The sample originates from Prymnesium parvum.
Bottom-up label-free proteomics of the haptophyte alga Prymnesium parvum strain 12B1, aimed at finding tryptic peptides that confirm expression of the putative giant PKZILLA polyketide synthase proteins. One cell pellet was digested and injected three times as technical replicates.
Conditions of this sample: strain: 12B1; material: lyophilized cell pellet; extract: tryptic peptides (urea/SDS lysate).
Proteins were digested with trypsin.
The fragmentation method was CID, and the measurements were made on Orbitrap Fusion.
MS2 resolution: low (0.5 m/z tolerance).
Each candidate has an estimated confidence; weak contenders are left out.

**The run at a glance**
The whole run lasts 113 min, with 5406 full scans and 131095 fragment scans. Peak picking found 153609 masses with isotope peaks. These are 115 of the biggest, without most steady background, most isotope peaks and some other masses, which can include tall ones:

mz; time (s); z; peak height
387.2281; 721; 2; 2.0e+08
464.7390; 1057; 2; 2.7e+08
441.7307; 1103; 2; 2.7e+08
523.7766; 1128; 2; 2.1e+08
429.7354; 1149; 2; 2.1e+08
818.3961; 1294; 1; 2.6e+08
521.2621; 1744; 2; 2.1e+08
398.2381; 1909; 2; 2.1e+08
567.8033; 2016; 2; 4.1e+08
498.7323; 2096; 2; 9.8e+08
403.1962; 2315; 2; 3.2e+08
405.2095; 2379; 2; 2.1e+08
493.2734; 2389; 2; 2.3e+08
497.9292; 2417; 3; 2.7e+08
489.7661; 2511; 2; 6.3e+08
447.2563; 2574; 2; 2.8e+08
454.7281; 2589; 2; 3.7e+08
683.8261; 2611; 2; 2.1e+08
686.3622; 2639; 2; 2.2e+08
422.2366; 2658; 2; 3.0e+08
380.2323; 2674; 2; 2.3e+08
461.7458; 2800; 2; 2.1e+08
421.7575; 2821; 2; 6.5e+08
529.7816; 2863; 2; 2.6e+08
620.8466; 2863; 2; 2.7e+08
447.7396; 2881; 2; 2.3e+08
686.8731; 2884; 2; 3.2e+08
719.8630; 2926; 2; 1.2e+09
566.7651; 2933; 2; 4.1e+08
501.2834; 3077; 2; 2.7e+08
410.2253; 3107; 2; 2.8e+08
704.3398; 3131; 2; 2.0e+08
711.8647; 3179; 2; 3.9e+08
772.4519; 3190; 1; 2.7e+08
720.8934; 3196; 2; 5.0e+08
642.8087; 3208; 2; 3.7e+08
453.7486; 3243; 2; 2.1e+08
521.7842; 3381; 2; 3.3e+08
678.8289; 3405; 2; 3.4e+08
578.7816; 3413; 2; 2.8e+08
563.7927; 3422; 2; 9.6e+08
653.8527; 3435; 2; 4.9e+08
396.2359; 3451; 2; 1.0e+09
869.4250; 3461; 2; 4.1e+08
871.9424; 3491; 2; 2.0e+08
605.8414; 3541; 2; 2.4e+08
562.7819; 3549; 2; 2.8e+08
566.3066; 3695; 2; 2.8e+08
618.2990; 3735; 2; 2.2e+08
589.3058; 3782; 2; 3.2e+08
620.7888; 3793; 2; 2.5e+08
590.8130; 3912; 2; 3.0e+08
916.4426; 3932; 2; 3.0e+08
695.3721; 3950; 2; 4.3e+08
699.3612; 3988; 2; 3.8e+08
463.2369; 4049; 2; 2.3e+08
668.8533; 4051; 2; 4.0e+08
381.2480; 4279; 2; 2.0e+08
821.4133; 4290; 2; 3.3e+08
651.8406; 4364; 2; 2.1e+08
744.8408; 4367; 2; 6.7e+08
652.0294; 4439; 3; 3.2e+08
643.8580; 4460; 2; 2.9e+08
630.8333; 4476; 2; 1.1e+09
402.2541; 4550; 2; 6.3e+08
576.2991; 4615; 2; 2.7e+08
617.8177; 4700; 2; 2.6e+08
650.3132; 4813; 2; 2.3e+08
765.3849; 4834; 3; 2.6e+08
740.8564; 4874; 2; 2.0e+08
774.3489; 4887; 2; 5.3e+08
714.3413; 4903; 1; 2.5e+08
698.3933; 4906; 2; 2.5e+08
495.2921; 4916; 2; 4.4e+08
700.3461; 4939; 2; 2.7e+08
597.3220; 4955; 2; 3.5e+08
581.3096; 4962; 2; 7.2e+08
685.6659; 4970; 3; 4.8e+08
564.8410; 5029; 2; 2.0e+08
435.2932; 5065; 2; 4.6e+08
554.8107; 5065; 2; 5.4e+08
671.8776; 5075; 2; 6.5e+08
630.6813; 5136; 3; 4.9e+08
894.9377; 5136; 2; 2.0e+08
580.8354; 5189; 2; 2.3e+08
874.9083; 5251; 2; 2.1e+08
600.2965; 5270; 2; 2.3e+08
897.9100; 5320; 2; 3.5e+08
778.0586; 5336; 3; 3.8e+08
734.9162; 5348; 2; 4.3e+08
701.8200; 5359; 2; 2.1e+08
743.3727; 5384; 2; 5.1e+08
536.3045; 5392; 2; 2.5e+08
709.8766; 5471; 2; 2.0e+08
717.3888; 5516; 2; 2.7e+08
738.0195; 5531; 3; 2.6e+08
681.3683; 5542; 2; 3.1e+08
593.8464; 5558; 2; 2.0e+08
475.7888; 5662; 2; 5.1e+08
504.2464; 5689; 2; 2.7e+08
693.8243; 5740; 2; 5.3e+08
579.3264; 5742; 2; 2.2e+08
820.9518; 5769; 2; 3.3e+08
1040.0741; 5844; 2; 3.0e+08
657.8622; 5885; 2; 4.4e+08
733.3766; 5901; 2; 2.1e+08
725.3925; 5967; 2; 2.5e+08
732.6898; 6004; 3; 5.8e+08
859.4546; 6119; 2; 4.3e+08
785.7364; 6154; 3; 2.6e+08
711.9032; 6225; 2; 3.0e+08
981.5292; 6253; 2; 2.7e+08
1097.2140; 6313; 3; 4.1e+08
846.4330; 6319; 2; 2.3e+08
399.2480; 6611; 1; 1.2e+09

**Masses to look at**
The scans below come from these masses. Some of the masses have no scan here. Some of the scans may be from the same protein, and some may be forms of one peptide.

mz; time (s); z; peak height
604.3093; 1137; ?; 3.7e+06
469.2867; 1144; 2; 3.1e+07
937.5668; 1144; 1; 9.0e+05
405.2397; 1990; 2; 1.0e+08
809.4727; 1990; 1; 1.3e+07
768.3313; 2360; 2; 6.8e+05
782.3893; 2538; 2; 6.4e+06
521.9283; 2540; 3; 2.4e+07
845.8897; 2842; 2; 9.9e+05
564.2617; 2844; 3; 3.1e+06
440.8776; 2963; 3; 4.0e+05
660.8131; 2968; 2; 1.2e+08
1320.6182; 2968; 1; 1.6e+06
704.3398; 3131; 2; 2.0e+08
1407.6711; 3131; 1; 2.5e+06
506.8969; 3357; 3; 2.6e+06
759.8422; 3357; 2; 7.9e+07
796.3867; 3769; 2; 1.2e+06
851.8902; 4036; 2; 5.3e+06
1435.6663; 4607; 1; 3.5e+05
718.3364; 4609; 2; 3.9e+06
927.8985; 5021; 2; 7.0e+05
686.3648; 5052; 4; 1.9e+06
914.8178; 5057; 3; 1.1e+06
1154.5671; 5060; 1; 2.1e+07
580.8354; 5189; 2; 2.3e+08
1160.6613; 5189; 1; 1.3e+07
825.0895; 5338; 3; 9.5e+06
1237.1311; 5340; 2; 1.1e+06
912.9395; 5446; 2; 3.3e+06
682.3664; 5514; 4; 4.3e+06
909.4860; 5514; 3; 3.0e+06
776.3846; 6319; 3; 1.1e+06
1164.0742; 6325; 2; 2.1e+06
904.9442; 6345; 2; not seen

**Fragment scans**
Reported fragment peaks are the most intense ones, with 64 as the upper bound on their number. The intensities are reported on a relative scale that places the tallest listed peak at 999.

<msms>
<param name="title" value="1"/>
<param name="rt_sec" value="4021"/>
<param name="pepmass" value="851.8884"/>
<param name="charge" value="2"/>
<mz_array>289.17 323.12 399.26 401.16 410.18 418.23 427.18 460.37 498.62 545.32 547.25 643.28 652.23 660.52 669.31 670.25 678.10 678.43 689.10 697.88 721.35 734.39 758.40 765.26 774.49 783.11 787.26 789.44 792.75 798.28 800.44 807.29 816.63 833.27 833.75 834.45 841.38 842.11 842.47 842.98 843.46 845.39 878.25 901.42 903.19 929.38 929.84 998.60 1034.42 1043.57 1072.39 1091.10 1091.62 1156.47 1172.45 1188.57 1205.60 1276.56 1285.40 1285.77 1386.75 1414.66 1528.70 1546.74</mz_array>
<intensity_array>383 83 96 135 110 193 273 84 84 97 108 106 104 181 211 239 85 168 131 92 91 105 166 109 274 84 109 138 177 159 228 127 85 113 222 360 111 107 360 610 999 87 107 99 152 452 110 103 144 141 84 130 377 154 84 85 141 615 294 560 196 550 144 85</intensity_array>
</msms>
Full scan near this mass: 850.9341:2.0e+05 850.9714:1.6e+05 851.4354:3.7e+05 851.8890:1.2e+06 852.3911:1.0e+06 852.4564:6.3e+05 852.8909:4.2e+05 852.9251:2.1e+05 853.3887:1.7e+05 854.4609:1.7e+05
Best match: [+27.9949]-RLEANGMENIEENR
Confidence in the match: 70%
Alternative assignments: n/a
Source protein: Fructose-bisphosphate aldolase (AB1Y20_009812, A0AB34K5M0), if the peptide is right
Ion assignments: [(289.17, "y2"), (418.23, "y3"), (547.25, "y4"), (660.52, "y5"), (774.49, "y6"), (903.19, "y7"), (1034.42, "y8"), (1091.62, "y9"), (1205.60, "y10"), (1276.56, "y11"), (427.18, "b3"), (669.31, "b6"), (800.44, "b7"), (929.38, "b8"), (1043.57, "b9"), (1156.47, "b10"), (1285.77, "b11"), (1414.66, "b12"), (1528.70, "b13"), (1188.57, "y10-NH3"), (410.18, "b3-NH3"), (652.23, "b6-NH3"), (399.26, "a3"), (643.28, "y5-NH3 or b11++"), (842.98, "prec-H2O++")]

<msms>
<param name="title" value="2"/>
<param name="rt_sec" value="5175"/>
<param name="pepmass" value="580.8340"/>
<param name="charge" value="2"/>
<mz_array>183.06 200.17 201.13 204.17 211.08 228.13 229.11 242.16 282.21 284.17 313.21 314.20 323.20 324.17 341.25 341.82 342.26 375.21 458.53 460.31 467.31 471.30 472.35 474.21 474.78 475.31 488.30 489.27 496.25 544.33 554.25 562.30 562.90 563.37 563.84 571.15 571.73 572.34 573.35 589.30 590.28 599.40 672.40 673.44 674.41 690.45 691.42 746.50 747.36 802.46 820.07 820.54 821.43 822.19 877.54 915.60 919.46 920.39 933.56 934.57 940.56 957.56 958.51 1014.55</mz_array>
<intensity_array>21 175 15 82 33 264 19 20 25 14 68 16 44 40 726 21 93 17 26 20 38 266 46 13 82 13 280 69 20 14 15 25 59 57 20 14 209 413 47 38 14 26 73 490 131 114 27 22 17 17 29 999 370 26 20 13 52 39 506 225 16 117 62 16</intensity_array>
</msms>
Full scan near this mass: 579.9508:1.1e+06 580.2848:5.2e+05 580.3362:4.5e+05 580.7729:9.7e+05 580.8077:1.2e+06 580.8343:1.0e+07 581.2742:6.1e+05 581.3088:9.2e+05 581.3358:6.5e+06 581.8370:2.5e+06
Best match: NLLFTTPGIGK
Confidence in the match: 99%
Alternative assignments: n/a
Source protein: Fructose-bisphosphate aldolase (AB1Y20_009812, A0AB34K5M0)
Ion assignments: [(204.17, "y2"), (572.34, "y6"), (673.44, "y7"), (820.54, "y8"), (933.56, "y9"), (467.31, "y9++"), (228.13, "b2"), (341.25, "b3"), (488.30, "b4"), (589.30, "b5"), (690.45, "b6"), (957.56, "b9"), (1014.55, "b10"), (211.08, "b2-NH3"), (323.20, "b3-H2O"), (672.40, "b6-H2O"), (200.17, "a2"), (313.21, "a3"), (460.31, "a4"), (471.30, "y5 or b4-NH3"), (571.73, "prec-H2O++"), (489.27, "b4 iso1"), (573.35, "y6 iso1"), (590.28, "b5 iso1"), (674.41, "y7 iso1"), (691.42, "b6 iso1"), (821.43, "y8 iso1"), (934.57, "y9 iso1"), (958.51, "b9 iso1")]

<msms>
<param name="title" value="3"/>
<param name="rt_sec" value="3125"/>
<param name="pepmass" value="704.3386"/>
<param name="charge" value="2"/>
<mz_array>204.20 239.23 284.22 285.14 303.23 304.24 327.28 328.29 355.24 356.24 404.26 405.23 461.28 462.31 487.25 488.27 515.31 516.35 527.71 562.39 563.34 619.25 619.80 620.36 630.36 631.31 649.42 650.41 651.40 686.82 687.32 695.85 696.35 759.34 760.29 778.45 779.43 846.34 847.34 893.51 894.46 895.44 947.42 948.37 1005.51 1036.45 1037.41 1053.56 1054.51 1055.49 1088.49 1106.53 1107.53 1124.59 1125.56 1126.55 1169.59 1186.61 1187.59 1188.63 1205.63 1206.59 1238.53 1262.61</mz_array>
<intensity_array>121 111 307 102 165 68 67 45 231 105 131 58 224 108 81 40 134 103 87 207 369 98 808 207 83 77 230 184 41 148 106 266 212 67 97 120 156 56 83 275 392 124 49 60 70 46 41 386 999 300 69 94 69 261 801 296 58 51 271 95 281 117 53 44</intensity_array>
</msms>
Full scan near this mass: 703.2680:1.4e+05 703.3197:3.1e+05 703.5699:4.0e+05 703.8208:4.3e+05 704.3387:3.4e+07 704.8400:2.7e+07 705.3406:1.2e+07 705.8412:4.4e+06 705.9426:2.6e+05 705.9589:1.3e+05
Best match: GLLAC[+57.0215]DESTGTVGK
Confidence in the match: 99%
Alternative assignments: n/a
Source protein: Fructose-bisphosphate aldolase (AB1Y20_009812, A0AB34K5M0)
Ion assignments: [(204.20, "y2"), (303.23, "y3"), (404.26, "y4"), (461.28, "y5"), (562.39, "y6"), (649.42, "y7"), (778.45, "y8"), (893.51, "y9"), (1053.56, "y10"), (1124.59, "y11"), (619.25, "y12++"), (284.22, "b3"), (355.24, "b4"), (515.31, "b5"), (630.36, "b6"), (759.34, "b7"), (846.34, "b8"), (947.42, "b9"), (1036.45, "y10-NH3"), (1106.53, "y11-H2O"), (1088.49, "b11-NH3"), (1186.61, "b12-H2O"), (327.28, "a4"), (487.25, "a5")]

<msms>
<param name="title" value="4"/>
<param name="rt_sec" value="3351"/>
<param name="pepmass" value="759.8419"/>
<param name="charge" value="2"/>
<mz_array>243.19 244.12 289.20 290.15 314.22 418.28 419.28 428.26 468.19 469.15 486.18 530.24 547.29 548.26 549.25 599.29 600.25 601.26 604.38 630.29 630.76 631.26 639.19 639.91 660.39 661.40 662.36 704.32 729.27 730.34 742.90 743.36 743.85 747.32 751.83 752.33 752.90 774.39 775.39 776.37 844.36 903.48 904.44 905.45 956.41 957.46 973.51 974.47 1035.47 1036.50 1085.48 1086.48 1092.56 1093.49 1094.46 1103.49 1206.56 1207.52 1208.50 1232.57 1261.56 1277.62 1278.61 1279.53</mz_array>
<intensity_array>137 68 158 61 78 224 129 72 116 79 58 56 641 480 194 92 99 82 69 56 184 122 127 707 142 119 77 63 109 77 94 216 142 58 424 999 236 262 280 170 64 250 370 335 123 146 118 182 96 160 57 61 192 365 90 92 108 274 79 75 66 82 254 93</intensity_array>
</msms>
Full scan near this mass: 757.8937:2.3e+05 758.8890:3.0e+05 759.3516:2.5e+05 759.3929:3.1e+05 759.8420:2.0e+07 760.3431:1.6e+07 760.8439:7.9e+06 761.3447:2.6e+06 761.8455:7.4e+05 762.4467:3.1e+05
Best match: LEANGMENIEENR
Confidence in the match: 99%
Alternative assignments: n/a
Source protein: Fructose-bisphosphate aldolase (AB1Y20_009812, A0AB34K5M0)
Ion assignments: [(289.20, "y2"), (418.28, "y3"), (547.29, "y4"), (660.39, "y5"), (774.39, "y6"), (903.48, "y7"), (243.19, "b2"), (314.22, "b3"), (428.26, "b4"), (530.24, "y4-NH3"), (468.19, "b5-NH3"), (599.29, "b6-NH3"), (751.83, "prec-NH3++")]

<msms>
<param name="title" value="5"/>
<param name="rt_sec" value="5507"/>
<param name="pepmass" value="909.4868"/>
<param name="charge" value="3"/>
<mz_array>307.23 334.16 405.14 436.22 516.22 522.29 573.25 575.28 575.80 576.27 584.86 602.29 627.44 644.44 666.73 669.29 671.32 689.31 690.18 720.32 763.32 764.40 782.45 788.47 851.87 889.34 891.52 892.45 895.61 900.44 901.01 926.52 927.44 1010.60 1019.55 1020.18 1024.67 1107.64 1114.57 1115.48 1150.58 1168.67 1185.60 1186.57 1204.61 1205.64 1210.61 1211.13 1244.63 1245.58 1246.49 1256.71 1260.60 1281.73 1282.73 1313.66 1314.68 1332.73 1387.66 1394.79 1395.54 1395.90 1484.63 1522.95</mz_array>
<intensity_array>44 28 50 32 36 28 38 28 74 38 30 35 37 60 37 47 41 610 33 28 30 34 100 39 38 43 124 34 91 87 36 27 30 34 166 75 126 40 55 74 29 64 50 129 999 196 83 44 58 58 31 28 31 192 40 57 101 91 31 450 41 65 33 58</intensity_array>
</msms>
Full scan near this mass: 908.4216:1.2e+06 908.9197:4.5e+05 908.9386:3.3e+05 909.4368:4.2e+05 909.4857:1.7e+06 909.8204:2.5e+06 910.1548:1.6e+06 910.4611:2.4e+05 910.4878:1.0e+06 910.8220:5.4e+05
Best match: LRENGVLLEGSLLKPSMTVPGVEC[+57.0215]K
Confidence in the match: 99%
Alternative assignments: n/a
Source protein: Fructose-bisphosphate aldolase (AB1Y20_009812, A0AB34K5M0)
Ion assignments: [(307.23, "y2"), (436.22, "y3"), (689.31, "y6"), (788.47, "y7"), (1204.61, "y11"), (1332.73, "y12"), (669.29, "b6"), (782.45, "b7"), (895.61, "b8"), (1024.67, "b9"), (1168.67, "b11"), (584.86, "b11++"), (1281.73, "b12"), (1394.79, "b13"), (1522.95, "b14"), (1019.55, "b19++"), (1210.61, "b23++"), (575.28, "y5-NH3"), (671.32, "y6-H2O"), (1186.57, "y11-H2O"), (1314.68, "y12-H2O"), (1150.58, "b11-H2O"), (1010.60, "b19-H2O++"), (690.18, "y6 iso1"), (1205.64, "y11 iso1"), (1282.73, "b12 iso1")]

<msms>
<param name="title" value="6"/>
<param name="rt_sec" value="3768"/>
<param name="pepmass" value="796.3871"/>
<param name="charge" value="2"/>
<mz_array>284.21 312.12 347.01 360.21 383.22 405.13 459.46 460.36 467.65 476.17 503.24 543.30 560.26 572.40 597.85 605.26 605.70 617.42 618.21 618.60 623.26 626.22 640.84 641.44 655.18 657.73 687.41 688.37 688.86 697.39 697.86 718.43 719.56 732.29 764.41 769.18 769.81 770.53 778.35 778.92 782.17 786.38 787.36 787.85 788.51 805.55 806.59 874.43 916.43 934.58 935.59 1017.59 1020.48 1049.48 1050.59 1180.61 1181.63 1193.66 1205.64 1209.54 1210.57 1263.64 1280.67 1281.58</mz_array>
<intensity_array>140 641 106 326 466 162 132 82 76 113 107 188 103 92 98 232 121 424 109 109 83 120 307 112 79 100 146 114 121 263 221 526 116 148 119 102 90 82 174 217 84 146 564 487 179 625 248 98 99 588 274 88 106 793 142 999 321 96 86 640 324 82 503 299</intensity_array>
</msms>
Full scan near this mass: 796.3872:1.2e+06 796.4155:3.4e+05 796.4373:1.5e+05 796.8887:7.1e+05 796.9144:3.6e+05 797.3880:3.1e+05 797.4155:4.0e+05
Best match: [+27.9949]-GLLAC[+57.0215]DESTGTVGKR
Confidence in the match: 90%
Alternative assignments: n/a
Source protein: Fructose-bisphosphate aldolase (AB1Y20_009812, A0AB34K5M0)
Ion assignments: [(360.21, "y3"), (459.46, "y4"), (560.26, "y5"), (617.42, "y6"), (718.43, "y7"), (805.55, "y8"), (934.58, "y9"), (467.65, "y9++"), (1049.48, "y10"), (1209.54, "y11"), (605.26, "y11++"), (1280.67, "y12"), (640.84, "y12++"), (697.39, "y13++"), (312.12, "b3"), (383.22, "b4"), (543.30, "b5"), (874.43, "b8"), (284.21, "a3"), (787.85, "prec-H2O++"), (719.56, "y7 iso1"), (806.59, "y8 iso1"), (935.59, "y9 iso1"), (1050.59, "y10 iso1"), (1210.57, "y11 iso1"), (1281.58, "y12 iso1")]

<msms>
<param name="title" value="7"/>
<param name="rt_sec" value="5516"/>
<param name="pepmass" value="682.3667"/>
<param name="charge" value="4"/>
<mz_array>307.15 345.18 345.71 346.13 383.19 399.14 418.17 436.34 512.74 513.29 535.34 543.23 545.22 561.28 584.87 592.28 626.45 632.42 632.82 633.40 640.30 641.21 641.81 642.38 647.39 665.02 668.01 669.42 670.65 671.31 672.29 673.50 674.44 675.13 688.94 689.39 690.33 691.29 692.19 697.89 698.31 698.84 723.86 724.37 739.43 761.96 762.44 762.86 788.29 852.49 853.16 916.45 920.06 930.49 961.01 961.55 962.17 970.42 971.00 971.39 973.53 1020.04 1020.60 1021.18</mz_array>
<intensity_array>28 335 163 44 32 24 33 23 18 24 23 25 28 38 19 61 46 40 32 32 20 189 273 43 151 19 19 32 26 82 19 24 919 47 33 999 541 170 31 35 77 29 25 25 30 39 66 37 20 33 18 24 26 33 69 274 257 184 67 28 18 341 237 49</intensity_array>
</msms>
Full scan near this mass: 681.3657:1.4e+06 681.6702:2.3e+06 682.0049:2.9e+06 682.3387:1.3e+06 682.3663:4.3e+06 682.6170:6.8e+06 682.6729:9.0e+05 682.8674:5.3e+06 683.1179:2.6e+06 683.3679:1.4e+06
The same neutral mass as scan 5, in a different charge state and at about the same time. Recurring here: that scan's b6, b19++, y2, y3, y6 and y7.
Best match: LRENGVLLEGSLLKPSMTVPGVEC[+57.0215]K
Confidence in the match: 99%
Alternative assignments: n/a
Source protein: Fructose-bisphosphate aldolase (AB1Y20_009812, A0AB34K5M0)
Ion assignments: [(307.15, "y2"), (436.34, "y3"), (535.34, "y4"), (592.28, "y5"), (689.39, "y6"), (345.18, "y6++"), (788.29, "y7"), (1020.60, "y9"), (916.45, "y17++"), (399.14, "b3"), (513.29, "b4"), (669.42, "b6"), (641.81, "b12++"), (697.89, "b13++"), (761.96, "b14++"), (970.42, "b18++"), (647.39, "b18+++"), (1020.04, "b19++"), (418.17, "y3-H2O"), (671.31, "y6-H2O"), (672.29, "y6-H2O iso1"), (690.33, "y6 iso1")]

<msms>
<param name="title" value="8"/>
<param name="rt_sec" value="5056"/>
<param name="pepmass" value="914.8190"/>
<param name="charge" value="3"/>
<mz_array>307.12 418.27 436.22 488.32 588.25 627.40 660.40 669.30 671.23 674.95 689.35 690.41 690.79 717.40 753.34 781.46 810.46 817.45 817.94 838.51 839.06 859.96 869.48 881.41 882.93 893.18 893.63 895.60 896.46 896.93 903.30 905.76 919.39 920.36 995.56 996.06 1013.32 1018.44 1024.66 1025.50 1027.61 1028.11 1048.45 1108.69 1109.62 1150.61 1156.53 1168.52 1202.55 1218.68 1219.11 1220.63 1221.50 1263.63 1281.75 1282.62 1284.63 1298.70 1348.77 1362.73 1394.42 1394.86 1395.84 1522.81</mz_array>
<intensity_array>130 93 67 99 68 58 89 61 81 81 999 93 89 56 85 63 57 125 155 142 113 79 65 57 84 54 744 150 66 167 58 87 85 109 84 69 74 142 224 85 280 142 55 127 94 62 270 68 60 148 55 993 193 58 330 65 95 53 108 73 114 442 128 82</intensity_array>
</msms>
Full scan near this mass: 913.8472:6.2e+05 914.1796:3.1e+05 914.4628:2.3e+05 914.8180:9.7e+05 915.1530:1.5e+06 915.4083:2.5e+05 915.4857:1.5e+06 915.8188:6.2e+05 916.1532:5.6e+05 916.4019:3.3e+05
Compared with scan 5, the neutral mass is about 16.00 Da heavier. The peaks in common include scan 5's b8, b9, b12, b13, b14, y2, y3 and y6. Moved by the same mass, divided by the ion's charge: scan 5's b19++ to 1027.61, b23++ to 1218.68, y11 to 1220.63, y12 to 1348.77.
Best match: LRENGVLLEGSLLKPSM[+15.9949]TVPGVEC[+57.0215]K
Confidence in the match: 99%
Alternative assignments: n/a
Source protein: Fructose-bisphosphate aldolase (AB1Y20_009812, A0AB34K5M0)
Ion assignments: [(307.12, "y2"), (436.22, "y3"), (689.35, "y6"), (1220.63, "y11"), (1348.77, "y12"), (674.95, "y12++"), (488.32, "y13+++"), (859.96, "y16++"), (669.30, "b6"), (895.60, "b8"), (1024.66, "b9"), (1281.75, "b12"), (1394.86, "b13"), (1522.81, "b14"), (810.46, "b15++"), (1027.61, "b19++"), (1218.68, "b23++"), (1298.70, "b24++"), (418.27, "y3-H2O"), (1202.55, "y11-H2O"), (1150.61, "b11-H2O"), (1018.44, "y9-H2O or b19-H2O++"), (690.41, "y6 iso1"), (896.46, "b8 iso1"), (1025.50, "b9 iso1"), (1221.50, "y11 iso1"), (1282.62, "b12 iso1"), (1395.84, "b13 iso1")]

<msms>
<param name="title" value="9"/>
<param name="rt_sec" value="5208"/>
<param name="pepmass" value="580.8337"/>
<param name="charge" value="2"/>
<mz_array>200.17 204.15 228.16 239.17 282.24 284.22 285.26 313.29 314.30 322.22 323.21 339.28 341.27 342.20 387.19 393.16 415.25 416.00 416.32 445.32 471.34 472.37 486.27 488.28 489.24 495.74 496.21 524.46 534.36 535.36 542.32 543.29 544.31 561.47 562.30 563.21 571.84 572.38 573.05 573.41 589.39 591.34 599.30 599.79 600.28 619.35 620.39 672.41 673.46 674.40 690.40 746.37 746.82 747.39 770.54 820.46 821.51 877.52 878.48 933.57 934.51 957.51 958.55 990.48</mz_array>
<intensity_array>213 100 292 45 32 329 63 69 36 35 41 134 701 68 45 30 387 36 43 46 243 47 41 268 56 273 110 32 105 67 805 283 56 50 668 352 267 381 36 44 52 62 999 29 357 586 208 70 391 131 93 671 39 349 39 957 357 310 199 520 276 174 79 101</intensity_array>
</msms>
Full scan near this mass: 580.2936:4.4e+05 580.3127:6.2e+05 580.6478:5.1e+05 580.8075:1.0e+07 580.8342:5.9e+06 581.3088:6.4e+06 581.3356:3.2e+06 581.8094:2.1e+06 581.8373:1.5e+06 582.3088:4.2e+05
The same precursor as scan 2. Shared peaks include that scan's b5, b6, b9, y2, y6, y7, y8 and y9.
Best match: NLLFTTPGIGK
Confidence in the match: 99%
Alternative assignments: n/a
Source protein: Fructose-bisphosphate aldolase (AB1Y20_009812, A0AB34K5M0)
Ion assignments: [(204.15, "y2"), (572.38, "y6"), (673.46, "y7"), (820.46, "y8"), (933.57, "y9"), (228.16, "b2"), (341.27, "b3"), (488.28, "b4"), (589.39, "b5"), (690.40, "b6"), (957.51, "b9"), (323.21, "b3-H2O"), (672.41, "b6-H2O"), (770.54, "b7-NH3"), (200.17, "a2"), (313.29, "a3"), (561.47, "a5"), (471.34, "y5 or b4-NH3"), (571.84, "prec-H2O++"), (489.24, "b4 iso1"), (674.40, "y7 iso1"), (821.51, "y8 iso1"), (934.51, "y9 iso1"), (958.55, "b9 iso1")]

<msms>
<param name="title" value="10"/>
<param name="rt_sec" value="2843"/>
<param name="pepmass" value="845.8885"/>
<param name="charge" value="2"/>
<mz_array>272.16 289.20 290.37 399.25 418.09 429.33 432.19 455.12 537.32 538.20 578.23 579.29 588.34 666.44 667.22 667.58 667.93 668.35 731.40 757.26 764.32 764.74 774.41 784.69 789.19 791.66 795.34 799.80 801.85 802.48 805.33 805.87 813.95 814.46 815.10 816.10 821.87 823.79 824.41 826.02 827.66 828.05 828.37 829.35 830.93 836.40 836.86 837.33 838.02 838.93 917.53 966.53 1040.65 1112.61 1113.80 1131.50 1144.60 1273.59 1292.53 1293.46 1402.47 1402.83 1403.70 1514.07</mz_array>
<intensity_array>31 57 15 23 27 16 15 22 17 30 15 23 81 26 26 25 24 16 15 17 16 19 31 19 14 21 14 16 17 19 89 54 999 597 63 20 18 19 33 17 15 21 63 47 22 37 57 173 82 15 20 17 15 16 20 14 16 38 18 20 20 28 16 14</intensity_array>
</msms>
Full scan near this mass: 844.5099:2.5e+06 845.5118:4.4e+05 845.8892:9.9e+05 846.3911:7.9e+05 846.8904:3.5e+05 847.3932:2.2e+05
Against scan 4, this peptide measures about 172.09 Da heavier. The peaks in common include scan 4's y2, y3 and y6.
Best match: RLEANGM[+15.9949]ENIEENR
Confidence in the match: 90%
Alternative assignments: n/a
Source protein: Fructose-bisphosphate aldolase (AB1Y20_009812, A0AB34K5M0)
Ion assignments: [(289.20, "y2"), (418.09, "y3"), (774.41, "y6"), (399.25, "b3"), (1144.60, "b10"), (1273.59, "b11"), (1402.83, "b12"), (272.16, "y2-NH3"), (836.86, "prec-H2O++")]

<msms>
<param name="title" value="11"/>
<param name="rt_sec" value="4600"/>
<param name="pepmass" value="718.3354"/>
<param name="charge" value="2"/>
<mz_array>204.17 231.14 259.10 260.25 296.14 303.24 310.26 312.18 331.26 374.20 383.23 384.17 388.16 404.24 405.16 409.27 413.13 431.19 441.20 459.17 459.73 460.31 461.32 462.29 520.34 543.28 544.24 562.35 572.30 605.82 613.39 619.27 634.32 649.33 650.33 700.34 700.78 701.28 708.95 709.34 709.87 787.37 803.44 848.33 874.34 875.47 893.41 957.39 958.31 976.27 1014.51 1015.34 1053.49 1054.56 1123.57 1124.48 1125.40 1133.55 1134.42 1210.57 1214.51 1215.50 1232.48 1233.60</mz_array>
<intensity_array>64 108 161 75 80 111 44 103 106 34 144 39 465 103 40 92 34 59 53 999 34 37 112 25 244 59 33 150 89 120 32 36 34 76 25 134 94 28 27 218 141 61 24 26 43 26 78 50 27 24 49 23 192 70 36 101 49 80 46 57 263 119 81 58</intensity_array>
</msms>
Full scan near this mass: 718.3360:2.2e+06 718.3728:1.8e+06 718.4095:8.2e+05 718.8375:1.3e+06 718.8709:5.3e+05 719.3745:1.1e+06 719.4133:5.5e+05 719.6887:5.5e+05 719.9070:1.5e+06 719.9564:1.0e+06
Relative to scan 3, the neutral mass is about 27.99 Da heavier. The peaks in common include that scan's y4, y5, y6, y7, y9, y10, y11 and y12++. Shifted by that mass: that scan's b3 to 312.18, b4 to 383.23, b5 to 543.28, b7 to 787.37, b8 to 874.34.
Best match: [+27.9949]-GLLAC[+57.0215]DESTGTVGK
Confidence in the match: 85%
Alternative assignments: n/a
Source protein: Fructose-bisphosphate aldolase (AB1Y20_009812, A0AB34K5M0)
Ion assignments: [(204.17, "y2"), (303.24, "y3"), (404.24, "y4"), (461.32, "y5"), (562.35, "y6"), (649.33, "y7"), (893.41, "y9"), (1053.49, "y10"), (1124.48, "y11"), (619.27, "y12++"), (312.18, "b3"), (383.23, "b4"), (543.28, "b5"), (787.37, "b7"), (874.34, "b8"), (1133.55, "b11"), (1232.48, "b12"), (957.39, "b9-H2O"), (1014.51, "b10-H2O"), (1214.51, "b12-H2O"), (709.34, "prec-H2O++"), (384.17, "b4 iso1"), (405.16, "y4 iso1"), (462.29, "y5 iso1"), (650.33, "y7 iso1"), (958.31, "b9-H2O iso1"), (1015.34, "b10-H2O iso1"), (1054.56, "y10 iso1"), (1125.40, "y11 iso1"), (1134.42, "b11 iso1"), (1215.50, "b12-H2O iso1"), (1233.60, "b12 iso1")]

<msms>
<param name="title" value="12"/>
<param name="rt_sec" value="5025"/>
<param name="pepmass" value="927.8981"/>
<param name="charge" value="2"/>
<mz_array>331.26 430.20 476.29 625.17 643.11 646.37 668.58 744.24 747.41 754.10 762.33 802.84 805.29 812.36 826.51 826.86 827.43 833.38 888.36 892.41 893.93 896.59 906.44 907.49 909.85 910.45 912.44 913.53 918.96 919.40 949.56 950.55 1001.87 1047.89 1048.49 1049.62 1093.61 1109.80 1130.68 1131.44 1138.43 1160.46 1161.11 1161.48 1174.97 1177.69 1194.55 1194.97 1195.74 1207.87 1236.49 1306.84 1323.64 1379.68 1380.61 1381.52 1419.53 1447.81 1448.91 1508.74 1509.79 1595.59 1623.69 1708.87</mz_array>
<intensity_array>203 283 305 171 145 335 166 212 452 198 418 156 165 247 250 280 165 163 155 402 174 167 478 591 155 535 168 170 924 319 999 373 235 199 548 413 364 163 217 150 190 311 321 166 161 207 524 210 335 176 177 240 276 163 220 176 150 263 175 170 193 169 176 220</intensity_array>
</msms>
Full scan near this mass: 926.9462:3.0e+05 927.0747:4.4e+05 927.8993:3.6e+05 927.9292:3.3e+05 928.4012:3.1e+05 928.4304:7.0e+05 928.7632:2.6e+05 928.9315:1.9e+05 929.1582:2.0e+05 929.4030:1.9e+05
Best match: AC[+57.0215]GGEGETWC[+57.0215]TGLDTLK
Confidence in the match: 99%
Alternative assignments: n/a
Source protein: Fructose-bisphosphate aldolase (AB1Y20_009812, A0AB34K5M0)
Ion assignments: [(476.29, "y4"), (646.37, "y6"), (747.41, "y7"), (907.49, "y8"), (1093.61, "y9"), (1194.55, "y10"), (1323.64, "y11"), (1380.61, "y12"), (1509.79, "y13"), (1623.69, "y15"), (812.36, "y15++"), (892.41, "y16++"), (762.33, "b8"), (1379.68, "b13"), (1595.59, "b15"), (744.24, "b8-H2O"), (918.96, "prec-H2O++"), (1381.52, "y12 iso1")]

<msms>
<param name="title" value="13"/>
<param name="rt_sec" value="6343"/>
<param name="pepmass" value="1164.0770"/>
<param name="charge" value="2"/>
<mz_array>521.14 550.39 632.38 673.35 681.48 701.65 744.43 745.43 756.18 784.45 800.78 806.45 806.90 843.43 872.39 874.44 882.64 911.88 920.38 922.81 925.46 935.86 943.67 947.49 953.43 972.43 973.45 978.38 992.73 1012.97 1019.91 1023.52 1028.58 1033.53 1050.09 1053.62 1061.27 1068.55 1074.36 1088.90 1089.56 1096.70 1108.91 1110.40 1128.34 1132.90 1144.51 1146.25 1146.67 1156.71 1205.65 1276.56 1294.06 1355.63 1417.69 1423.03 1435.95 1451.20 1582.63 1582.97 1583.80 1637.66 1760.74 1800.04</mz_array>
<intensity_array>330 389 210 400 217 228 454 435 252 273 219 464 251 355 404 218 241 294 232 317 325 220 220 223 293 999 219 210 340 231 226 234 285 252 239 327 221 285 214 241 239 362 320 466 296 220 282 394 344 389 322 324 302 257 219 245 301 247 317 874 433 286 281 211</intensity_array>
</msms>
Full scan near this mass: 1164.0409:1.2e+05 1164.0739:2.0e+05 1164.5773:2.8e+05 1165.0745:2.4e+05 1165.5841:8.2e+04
Best match: IDVEAGC[+57.0215]PTDLAIEVAAQDLAR
Confidence in the match: 99%
Alternative assignments: n/a
Source protein: Fructose-bisphosphate aldolase (AB1Y20_009812, A0AB34K5M0)
Ion assignments: [(673.35, "y6"), (744.43, "y7"), (843.43, "y8"), (972.43, "y9"), (1156.71, "y11"), (1582.97, "y15"), (872.39, "y16++"), (1800.04, "y17"), (935.86, "y18++"), (1050.09, "y20++"), (943.67, "b9"), (1355.63, "b13"), (1068.55, "y10-NH3"), (925.46, "b9-H2O"), (973.45, "y9 iso1")]

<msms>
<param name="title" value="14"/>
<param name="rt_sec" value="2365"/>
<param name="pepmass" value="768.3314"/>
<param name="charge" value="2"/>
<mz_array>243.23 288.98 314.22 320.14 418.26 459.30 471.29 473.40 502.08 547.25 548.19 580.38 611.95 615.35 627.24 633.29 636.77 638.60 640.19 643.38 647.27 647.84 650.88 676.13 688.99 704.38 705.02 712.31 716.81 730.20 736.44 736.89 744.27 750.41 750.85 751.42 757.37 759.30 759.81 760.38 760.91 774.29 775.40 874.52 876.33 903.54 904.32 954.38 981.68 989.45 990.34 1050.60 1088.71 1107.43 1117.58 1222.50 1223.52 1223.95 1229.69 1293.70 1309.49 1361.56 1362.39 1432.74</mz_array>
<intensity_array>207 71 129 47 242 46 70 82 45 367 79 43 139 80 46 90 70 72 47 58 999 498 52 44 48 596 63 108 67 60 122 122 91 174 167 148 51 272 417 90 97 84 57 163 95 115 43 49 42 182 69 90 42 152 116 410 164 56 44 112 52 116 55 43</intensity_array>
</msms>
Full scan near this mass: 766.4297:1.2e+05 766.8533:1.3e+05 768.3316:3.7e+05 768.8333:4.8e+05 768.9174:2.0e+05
Compared with scan 4, this peptide measures about 16.98 Da heavier. The peaks in common include scan 4's b2, b3, y3, y4, y6 and y7.
Best match: LEAN[+0.9840]GM[+15.9949]ENIEENR
Confidence in the match: 99%
Alternative assignments: n/a
Source protein: Fructose-bisphosphate aldolase (AB1Y20_009812, A0AB34K5M0)
Ion assignments: [(418.26, "y3"), (547.25, "y4"), (774.29, "y6"), (903.54, "y7"), (1050.60, "y8"), (1107.43, "y9"), (1222.50, "y10"), (611.95, "y10++"), (1293.70, "y11"), (647.27, "y11++"), (243.23, "b2"), (314.22, "b3"), (633.29, "b6"), (876.33, "b8"), (989.45, "b9"), (1361.56, "b12"), (643.38, "y5-NH3"), (757.37, "y6-NH3"), (615.35, "b6-H2O"), (744.27, "b7-H2O"), (759.30, "prec-H2O++"), (548.19, "y4 iso1"), (990.34, "b9 iso1"), (1223.52, "y10 iso1"), (1362.39, "b12 iso1")]

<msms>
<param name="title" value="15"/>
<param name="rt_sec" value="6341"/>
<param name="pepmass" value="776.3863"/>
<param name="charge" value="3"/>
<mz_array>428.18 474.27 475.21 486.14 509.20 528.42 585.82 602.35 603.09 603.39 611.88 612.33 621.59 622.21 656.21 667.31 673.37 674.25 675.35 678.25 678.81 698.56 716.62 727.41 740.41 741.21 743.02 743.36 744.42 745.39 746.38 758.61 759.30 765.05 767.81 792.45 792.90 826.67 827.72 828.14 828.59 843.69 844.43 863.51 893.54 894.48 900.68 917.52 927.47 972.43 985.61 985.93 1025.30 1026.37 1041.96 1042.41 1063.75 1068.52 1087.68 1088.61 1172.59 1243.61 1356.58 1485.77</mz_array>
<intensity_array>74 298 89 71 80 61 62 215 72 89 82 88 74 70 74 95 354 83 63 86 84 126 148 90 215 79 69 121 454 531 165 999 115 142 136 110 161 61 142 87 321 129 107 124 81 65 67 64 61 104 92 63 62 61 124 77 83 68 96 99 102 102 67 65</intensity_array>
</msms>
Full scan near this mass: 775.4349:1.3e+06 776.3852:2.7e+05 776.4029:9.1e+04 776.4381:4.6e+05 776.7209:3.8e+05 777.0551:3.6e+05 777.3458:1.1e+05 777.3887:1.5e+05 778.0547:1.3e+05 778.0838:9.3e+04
The same neutral mass as scan 13, in a different charge state and at about the same time. The peaks in common include that scan's y6, y7 and y9.
Best match: IDVEAGC[+57.0215]PTDLAIEVAAQDLAR
Confidence in the match: 90%
Alternative assignments: n/a
Source protein: Fructose-bisphosphate aldolase (AB1Y20_009812, A0AB34K5M0)
Ion assignments: [(474.27, "y4"), (602.35, "y5"), (673.37, "y6"), (744.42, "y7"), (972.43, "y9"), (1485.77, "y14"), (900.68, "y17++"), (528.42, "b5"), (745.39, "b7"), (678.25, "b13++"), (743.02, "b14++"), (828.14, "b16++"), (727.41, "y7-NH3 or b7-H2O"), (475.21, "y4 iso1"), (674.25, "y6 iso1"), (746.38, "b7 iso1")]

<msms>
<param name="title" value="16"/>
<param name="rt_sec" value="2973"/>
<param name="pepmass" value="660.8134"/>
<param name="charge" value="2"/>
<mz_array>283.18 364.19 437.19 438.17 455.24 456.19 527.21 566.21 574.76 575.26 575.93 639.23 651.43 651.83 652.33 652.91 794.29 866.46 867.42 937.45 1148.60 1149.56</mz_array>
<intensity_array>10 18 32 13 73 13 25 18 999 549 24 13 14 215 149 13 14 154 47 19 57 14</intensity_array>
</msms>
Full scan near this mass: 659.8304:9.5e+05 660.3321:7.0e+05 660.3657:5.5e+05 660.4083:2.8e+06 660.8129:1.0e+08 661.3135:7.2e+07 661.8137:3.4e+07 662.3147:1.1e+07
Best match: ATPNAPEIYC[+57.0215]GK
Confidence in the match: 90%
Alternative assignments: n/a
Source protein: Fructose-bisphosphate aldolase (AB1Y20_009812, A0AB34K5M0)
Ion assignments: [(364.19, "y3"), (527.21, "y4"), (866.46, "y7"), (1148.60, "y10"), (574.76, "y10++"), (455.24, "b5"), (437.19, "b5-H2O"), (651.83, "prec-H2O++"), (456.19, "b5 iso1"), (867.42, "y7 iso1"), (1149.56, "y10 iso1")]

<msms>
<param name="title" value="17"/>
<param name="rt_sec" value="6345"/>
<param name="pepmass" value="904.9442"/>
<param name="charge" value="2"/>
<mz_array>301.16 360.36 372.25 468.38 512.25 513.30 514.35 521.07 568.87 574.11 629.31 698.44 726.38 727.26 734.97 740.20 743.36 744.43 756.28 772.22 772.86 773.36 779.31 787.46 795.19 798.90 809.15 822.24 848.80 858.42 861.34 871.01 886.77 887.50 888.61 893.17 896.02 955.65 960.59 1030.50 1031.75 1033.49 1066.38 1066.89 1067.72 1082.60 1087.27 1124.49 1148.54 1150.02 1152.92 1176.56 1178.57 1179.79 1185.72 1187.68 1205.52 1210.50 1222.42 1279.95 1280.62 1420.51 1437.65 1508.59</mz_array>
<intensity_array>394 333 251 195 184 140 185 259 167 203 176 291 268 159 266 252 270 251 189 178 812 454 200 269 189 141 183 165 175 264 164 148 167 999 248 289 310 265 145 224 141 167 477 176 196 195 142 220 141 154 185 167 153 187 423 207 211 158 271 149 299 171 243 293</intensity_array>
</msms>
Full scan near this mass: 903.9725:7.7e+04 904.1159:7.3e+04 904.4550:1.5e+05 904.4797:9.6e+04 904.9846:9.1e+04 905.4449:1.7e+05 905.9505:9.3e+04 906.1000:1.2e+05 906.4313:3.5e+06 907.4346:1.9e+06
Best match: YMEELIATANAMVAPGK
Confidence in the match: 90%
Alternative assignments: n/a
Source protein: Fructose-bisphosphate aldolase (AB1Y20_009812, A0AB34K5M0)
Ion assignments: [(301.16, "y3"), (372.25, "y4"), (787.46, "y8"), (858.42, "y9"), (1030.50, "y11"), (779.31, "b6"), (1437.65, "b13"), (1508.59, "b14"), (896.02, "prec-H2O++")]

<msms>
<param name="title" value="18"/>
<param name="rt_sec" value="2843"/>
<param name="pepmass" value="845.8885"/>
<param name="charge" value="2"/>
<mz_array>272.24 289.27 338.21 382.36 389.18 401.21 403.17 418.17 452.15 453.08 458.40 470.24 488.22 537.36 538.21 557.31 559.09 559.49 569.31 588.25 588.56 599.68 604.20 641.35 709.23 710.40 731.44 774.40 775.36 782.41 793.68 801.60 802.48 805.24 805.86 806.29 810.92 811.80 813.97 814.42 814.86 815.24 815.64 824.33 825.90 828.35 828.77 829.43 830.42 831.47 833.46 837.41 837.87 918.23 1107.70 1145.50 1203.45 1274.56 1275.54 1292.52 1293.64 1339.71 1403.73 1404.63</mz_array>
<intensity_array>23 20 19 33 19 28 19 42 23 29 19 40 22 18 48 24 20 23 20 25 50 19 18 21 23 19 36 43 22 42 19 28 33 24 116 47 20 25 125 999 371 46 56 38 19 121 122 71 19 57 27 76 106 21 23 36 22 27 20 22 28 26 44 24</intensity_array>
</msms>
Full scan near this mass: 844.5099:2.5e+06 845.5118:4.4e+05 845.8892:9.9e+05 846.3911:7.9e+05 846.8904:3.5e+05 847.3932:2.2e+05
The same precursor as scan 10 and at about the same time. The peaks in common include scan 10's y2, y3 and y6.
Best match: RLEANGM[+15.9949]ENIEENR
Confidence in the match: 90%
Alternative assignments: n/a
Source protein: Fructose-bisphosphate aldolase (AB1Y20_009812, A0AB34K5M0)
Ion assignments: [(289.27, "y2"), (418.17, "y3"), (774.40, "y6"), (1292.52, "y11"), (470.24, "b4"), (641.35, "b6"), (272.24, "y2-NH3"), (401.21, "y3-NH3"), (1203.45, "y10-H2O"), (1274.56, "y11-H2O"), (382.36, "b3-NH3"), (453.08, "b4-NH3"), (837.87, "prec-NH3++"), (775.36, "y6 iso1")]

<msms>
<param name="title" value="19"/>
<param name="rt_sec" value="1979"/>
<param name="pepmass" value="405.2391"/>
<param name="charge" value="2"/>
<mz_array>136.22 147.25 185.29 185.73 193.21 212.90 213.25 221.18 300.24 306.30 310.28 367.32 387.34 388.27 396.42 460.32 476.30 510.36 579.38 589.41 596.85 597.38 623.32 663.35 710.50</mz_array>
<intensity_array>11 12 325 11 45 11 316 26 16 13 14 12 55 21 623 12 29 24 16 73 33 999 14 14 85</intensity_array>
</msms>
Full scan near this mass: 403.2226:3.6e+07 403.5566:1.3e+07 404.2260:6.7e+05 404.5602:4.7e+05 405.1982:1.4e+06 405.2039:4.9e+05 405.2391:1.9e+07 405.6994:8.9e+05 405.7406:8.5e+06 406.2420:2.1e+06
Best match: VLSTVYK
Confidence in the match: 99%
Alternative assignments: n/a
Source protein: Fructose-bisphosphate aldolase (AB1Y20_009812, A0AB34K5M0)
Ion assignments: [(510.36, "y4"), (597.38, "y5"), (710.50, "y6"), (213.25, "b2"), (185.29, "a2"), (396.42, "prec-H2O++")]

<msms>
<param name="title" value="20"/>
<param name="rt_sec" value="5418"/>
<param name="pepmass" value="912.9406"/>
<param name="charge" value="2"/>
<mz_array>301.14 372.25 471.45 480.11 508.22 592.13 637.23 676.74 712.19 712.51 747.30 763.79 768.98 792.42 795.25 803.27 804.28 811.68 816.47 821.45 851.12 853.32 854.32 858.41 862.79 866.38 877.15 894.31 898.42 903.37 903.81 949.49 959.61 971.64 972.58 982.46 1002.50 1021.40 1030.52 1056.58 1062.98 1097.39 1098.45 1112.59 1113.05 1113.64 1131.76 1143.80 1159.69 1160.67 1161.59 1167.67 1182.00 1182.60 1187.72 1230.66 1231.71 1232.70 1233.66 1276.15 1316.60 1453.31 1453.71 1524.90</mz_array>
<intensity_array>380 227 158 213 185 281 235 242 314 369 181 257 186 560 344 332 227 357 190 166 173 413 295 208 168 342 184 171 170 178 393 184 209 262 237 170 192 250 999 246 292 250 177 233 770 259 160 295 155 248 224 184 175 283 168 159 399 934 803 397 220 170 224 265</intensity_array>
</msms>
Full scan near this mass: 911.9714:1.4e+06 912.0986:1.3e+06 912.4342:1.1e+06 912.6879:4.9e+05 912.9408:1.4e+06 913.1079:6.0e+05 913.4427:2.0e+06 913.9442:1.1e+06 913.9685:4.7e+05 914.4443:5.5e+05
Against scan 17, the neutral mass is about 15.99 Da heavier. Recurring here: scan 17's y3, y4, y9 and y11. Shifted by that mass: that scan's b6 to 795.25, b13 to 1453.71.
Best match: YM[+15.9949]EELIATANAMVAPGK
Confidence in the match: 90%
Alternative assignments: n/a
Source protein: Fructose-bisphosphate aldolase (AB1Y20_009812, A0AB34K5M0)
Ion assignments: [(301.14, "y3"), (372.25, "y4"), (858.41, "y9"), (959.61, "y10"), (1030.52, "y11"), (1143.80, "y12"), (795.25, "b6"), (866.38, "b7"), (1453.71, "b13"), (949.49, "b8-H2O"), (471.45, "y5 or y10-H2O++"), (903.81, "prec-H2O++")]

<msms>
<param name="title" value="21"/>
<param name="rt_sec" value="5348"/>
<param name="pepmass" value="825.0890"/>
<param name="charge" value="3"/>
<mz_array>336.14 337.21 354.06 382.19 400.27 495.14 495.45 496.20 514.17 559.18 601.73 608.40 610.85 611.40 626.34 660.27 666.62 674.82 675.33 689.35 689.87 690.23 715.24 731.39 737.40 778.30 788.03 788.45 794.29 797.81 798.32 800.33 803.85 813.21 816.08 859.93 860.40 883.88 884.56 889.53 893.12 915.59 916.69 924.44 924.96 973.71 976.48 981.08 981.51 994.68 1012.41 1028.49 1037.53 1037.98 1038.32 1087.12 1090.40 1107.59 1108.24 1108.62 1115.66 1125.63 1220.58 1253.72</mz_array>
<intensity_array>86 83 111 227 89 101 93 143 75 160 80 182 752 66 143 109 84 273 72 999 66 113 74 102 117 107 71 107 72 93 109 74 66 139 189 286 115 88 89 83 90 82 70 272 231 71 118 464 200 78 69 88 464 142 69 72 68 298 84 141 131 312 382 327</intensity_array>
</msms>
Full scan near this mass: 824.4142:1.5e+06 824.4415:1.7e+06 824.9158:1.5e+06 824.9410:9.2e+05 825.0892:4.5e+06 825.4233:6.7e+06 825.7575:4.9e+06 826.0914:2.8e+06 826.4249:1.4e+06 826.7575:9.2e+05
Against scan 8, the neutral mass is about 269.19 Da lighter. Shared peaks include scan 8's y6, y11, y12++ and y16++. Shifted by that mass: that scan's b6 to 400.27 (b4 here), b8 to 626.34 (b6 here), b12 to 1012.41 (b10 here), b13 to 1125.63 (b11 here), b14 to 1253.72 (b12 here).
Best match: ENGVLLEGSLLKPSM[+15.9949]TVPGVEC[+57.0215]K
Confidence in the match: 99%
Alternative assignments: n/a
Source protein: Fructose-bisphosphate aldolase (AB1Y20_009812, A0AB34K5M0)
Ion assignments: [(689.35, "y6"), (788.45, "y7"), (889.53, "y8"), (1220.58, "y11"), (610.85, "y11++"), (674.82, "y12++"), (731.39, "y13++"), (788.03, "y14++"), (859.93, "y16++"), (924.44, "y17++"), (981.08, "y18++"), (1037.53, "y19++"), (1087.12, "y20++"), (1115.66, "y21++"), (400.27, "b4"), (626.34, "b6"), (1012.41, "b10"), (1125.63, "b11"), (1253.72, "b12"), (893.12, "b17++"), (915.59, "y17-H2O++"), (382.19, "b4-H2O"), (496.20, "b5-NH3"), (608.40, "b6-H2O"), (737.40, "b7-H2O"), (994.68, "b10-H2O")]

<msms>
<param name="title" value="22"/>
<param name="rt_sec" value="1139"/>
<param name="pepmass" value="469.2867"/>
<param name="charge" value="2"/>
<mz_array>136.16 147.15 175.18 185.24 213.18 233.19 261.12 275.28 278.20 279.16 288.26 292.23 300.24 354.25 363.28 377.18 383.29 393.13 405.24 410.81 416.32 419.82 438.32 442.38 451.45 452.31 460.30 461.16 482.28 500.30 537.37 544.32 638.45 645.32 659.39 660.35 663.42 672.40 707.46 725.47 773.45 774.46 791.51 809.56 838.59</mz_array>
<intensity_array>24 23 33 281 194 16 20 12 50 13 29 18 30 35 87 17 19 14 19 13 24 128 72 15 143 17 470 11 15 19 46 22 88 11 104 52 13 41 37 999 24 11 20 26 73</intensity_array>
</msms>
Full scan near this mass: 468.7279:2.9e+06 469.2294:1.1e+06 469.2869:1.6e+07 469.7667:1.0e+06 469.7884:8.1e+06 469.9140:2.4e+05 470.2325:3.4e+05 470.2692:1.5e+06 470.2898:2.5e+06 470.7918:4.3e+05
Compared with scan 19, the neutral mass is about 128.10 Da heavier. The peaks in common include scan 19's b2. Moved by the same mass: scan 19's y4 to 638.45 (y5 here), y5 to 725.47 (y6 here), y6 to 838.59 (y7 here).
Best match: VLSTVYKK
Confidence in the match: 99%
Alternative assignments: n/a
Source protein: Fructose-bisphosphate aldolase (AB1Y20_009812, A0AB34K5M0)
Ion assignments: [(147.15, "y1"), (275.28, "y2"), (438.32, "y3"), (537.37, "y4"), (638.45, "y5"), (725.47, "y6"), (363.28, "y6++"), (838.59, "y7"), (419.82, "y7++"), (213.18, "b2"), (300.24, "b3"), (500.30, "b5"), (663.42, "b6"), (791.51, "b7"), (707.46, "y6-H2O"), (354.25, "y6-H2O++"), (773.45, "b7-H2O"), (185.24, "a2"), (460.30, "prec-H2O++"), (136.16, "imm Y")]

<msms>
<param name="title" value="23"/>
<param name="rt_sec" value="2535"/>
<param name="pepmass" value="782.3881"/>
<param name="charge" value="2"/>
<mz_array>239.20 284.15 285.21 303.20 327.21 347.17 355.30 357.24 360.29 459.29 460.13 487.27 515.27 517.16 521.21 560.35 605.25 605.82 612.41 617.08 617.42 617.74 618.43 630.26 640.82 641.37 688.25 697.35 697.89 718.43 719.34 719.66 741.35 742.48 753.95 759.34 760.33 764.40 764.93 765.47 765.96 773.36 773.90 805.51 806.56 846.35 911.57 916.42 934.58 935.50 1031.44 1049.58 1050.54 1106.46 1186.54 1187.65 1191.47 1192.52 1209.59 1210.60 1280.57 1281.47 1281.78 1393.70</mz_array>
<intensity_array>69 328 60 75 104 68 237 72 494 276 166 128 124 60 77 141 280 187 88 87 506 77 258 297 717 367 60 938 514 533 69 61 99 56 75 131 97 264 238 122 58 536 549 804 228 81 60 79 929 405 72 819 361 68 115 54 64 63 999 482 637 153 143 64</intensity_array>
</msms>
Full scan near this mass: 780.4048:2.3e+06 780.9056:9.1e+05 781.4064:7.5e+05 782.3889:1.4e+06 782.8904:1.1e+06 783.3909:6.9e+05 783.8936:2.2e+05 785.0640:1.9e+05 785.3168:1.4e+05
Relative to scan 6, the neutral mass is about 28.00 Da lighter. Recurring here: that scan's y8, y9, y10, y11, y11++, y12, y12++ and y13++. Shifted by that mass: scan 6's b3 to 284.15, b4 to 355.30, b5 to 515.27, b8 to 846.35.
Best match: GLLAC[+57.0215]DESTGTVGKR
Confidence in the match: 99%
Alternative assignments: n/a
Source protein: Fructose-bisphosphate aldolase (AB1Y20_009812, A0AB34K5M0)
Ion assignments: [(303.20, "y2"), (360.29, "y3"), (459.29, "y4"), (560.35, "y5"), (617.42, "y6"), (718.43, "y7"), (805.51, "y8"), (934.58, "y9"), (1049.58, "y10"), (1209.59, "y11"), (605.25, "y11++"), (1280.57, "y12"), (640.82, "y12++"), (1393.70, "y13"), (697.35, "y13++"), (753.95, "y14++"), (284.15, "b3"), (355.30, "b4"), (515.27, "b5"), (630.26, "b6"), (759.34, "b7"), (846.35, "b8"), (916.42, "y9-H2O"), (1031.44, "y10-H2O"), (1191.47, "y11-H2O"), (612.41, "b6-H2O"), (741.35, "b7-H2O"), (1186.54, "b12-H2O"), (327.21, "a4"), (487.27, "a5"), (773.36, "prec-H2O++"), (719.34, "y7 iso1"), (742.48, "b7-H2O iso1"), (806.56, "y8 iso1"), (935.50, "y9 iso1"), (1050.54, "y10 iso1"), (1187.65, "b12-H2O iso1"), (1210.60, "y11 iso1"), (1281.47, "y12 iso1")]

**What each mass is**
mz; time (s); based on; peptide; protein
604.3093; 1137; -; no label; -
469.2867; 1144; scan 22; VLSTVYKK; Fructose-bisphosphate aldolase (A0AB34K5M0)
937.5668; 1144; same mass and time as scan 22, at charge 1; VLSTVYKK; Fructose-bisphosphate aldolase (A0AB34K5M0)
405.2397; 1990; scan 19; VLSTVYK; Fructose-bisphosphate aldolase (A0AB34K5M0)
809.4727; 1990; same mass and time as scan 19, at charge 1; VLSTVYK; Fructose-bisphosphate aldolase (A0AB34K5M0)
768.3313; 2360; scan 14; LEAN[+0.9840]GM[+15.9949]ENIEENR; Fructose-bisphosphate aldolase (A0AB34K5M0)
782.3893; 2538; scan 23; GLLAC[+57.0215]DESTGTVGKR; Fructose-bisphosphate aldolase (A0AB34K5M0)
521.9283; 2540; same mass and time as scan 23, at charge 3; GLLAC[+57.0215]DESTGTVGKR; Fructose-bisphosphate aldolase (A0AB34K5M0)
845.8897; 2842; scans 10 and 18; RLEANGM[+15.9949]ENIEENR; Fructose-bisphosphate aldolase (A0AB34K5M0)
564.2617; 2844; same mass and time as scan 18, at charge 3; RLEANGM[+15.9949]ENIEENR; Fructose-bisphosphate aldolase (A0AB34K5M0)
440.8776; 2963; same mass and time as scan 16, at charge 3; ATPNAPEIYC[+57.0215]GK; Fructose-bisphosphate aldolase (A0AB34K5M0)
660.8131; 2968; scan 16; ATPNAPEIYC[+57.0215]GK; Fructose-bisphosphate aldolase (A0AB34K5M0)
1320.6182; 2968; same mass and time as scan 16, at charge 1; ATPNAPEIYC[+57.0215]GK; Fructose-bisphosphate aldolase (A0AB34K5M0)
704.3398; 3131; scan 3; GLLAC[+57.0215]DESTGTVGK; Fructose-bisphosphate aldolase (A0AB34K5M0)
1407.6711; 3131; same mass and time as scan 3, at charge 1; GLLAC[+57.0215]DESTGTVGK; Fructose-bisphosphate aldolase (A0AB34K5M0)
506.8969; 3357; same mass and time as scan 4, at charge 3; LEANGMENIEENR; Fructose-bisphosphate aldolase (A0AB34K5M0)
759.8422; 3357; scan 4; LEANGMENIEENR; Fructose-bisphosphate aldolase (A0AB34K5M0)
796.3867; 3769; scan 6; [+27.9949]-GLLAC[+57.0215]DESTGTVGKR; Fructose-bisphosphate aldolase (A0AB34K5M0)
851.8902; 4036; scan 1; [+27.9949]-RLEANGMENIEENR (uncertain); Fructose-bisphosphate aldolase (A0AB34K5M0), if the peptide is right
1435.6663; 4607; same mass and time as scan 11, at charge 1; [+27.9949]-GLLAC[+57.0215]DESTGTVGK; Fructose-bisphosphate aldolase (A0AB34K5M0)
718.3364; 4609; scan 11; [+27.9949]-GLLAC[+57.0215]DESTGTVGK; Fructose-bisphosphate aldolase (A0AB34K5M0)
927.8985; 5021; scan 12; AC[+57.0215]GGEGETWC[+57.0215]TGLDTLK; Fructose-bisphosphate aldolase (A0AB34K5M0)
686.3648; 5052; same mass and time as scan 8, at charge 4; LRENGVLLEGSLLKPSM[+15.9949]TVPGVEC[+57.0215]K; Fructose-bisphosphate aldolase (A0AB34K5M0)
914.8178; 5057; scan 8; LRENGVLLEGSLLKPSM[+15.9949]TVPGVEC[+57.0215]K; Fructose-bisphosphate aldolase (A0AB34K5M0)
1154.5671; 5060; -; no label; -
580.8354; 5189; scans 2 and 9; NLLFTTPGIGK; Fructose-bisphosphate aldolase (A0AB34K5M0)
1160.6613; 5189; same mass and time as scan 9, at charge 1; NLLFTTPGIGK; Fructose-bisphosphate aldolase (A0AB34K5M0)
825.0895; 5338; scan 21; ENGVLLEGSLLKPSM[+15.9949]TVPGVEC[+57.0215]K; Fructose-bisphosphate aldolase (A0AB34K5M0)
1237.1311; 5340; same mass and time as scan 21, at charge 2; ENGVLLEGSLLKPSM[+15.9949]TVPGVEC[+57.0215]K; Fructose-bisphosphate aldolase (A0AB34K5M0)
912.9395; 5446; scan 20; YM[+15.9949]EELIATANAMVAPGK; Fructose-bisphosphate aldolase (A0AB34K5M0)
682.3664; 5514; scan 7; LRENGVLLEGSLLKPSMTVPGVEC[+57.0215]K; Fructose-bisphosphate aldolase (A0AB34K5M0)
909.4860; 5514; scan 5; LRENGVLLEGSLLKPSMTVPGVEC[+57.0215]K; Fructose-bisphosphate aldolase (A0AB34K5M0)
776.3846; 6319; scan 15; IDVEAGC[+57.0215]PTDLAIEVAAQDLAR; Fructose-bisphosphate aldolase (A0AB34K5M0)
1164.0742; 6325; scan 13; IDVEAGC[+57.0215]PTDLAIEVAAQDLAR; Fructose-bisphosphate aldolase (A0AB34K5M0)
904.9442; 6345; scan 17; YMEELIATANAMVAPGK; Fructose-bisphosphate aldolase (A0AB34K5M0)

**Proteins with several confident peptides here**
- Scans 2, 3, 4, 5, 6, 7, 8, 9, 10, 11, 12, 13, 14, 15, 16, 17, 18, 19, 20, 21, 22 and 23: 13 peptides of Fructose-bisphosphate aldolase (AB1Y20_009812, A0AB34K5M0). These scans cover residues 31-87, 92-102, 147-163, 185-206 and 242-274 of its 395 residues. Scan 1 may belong here too.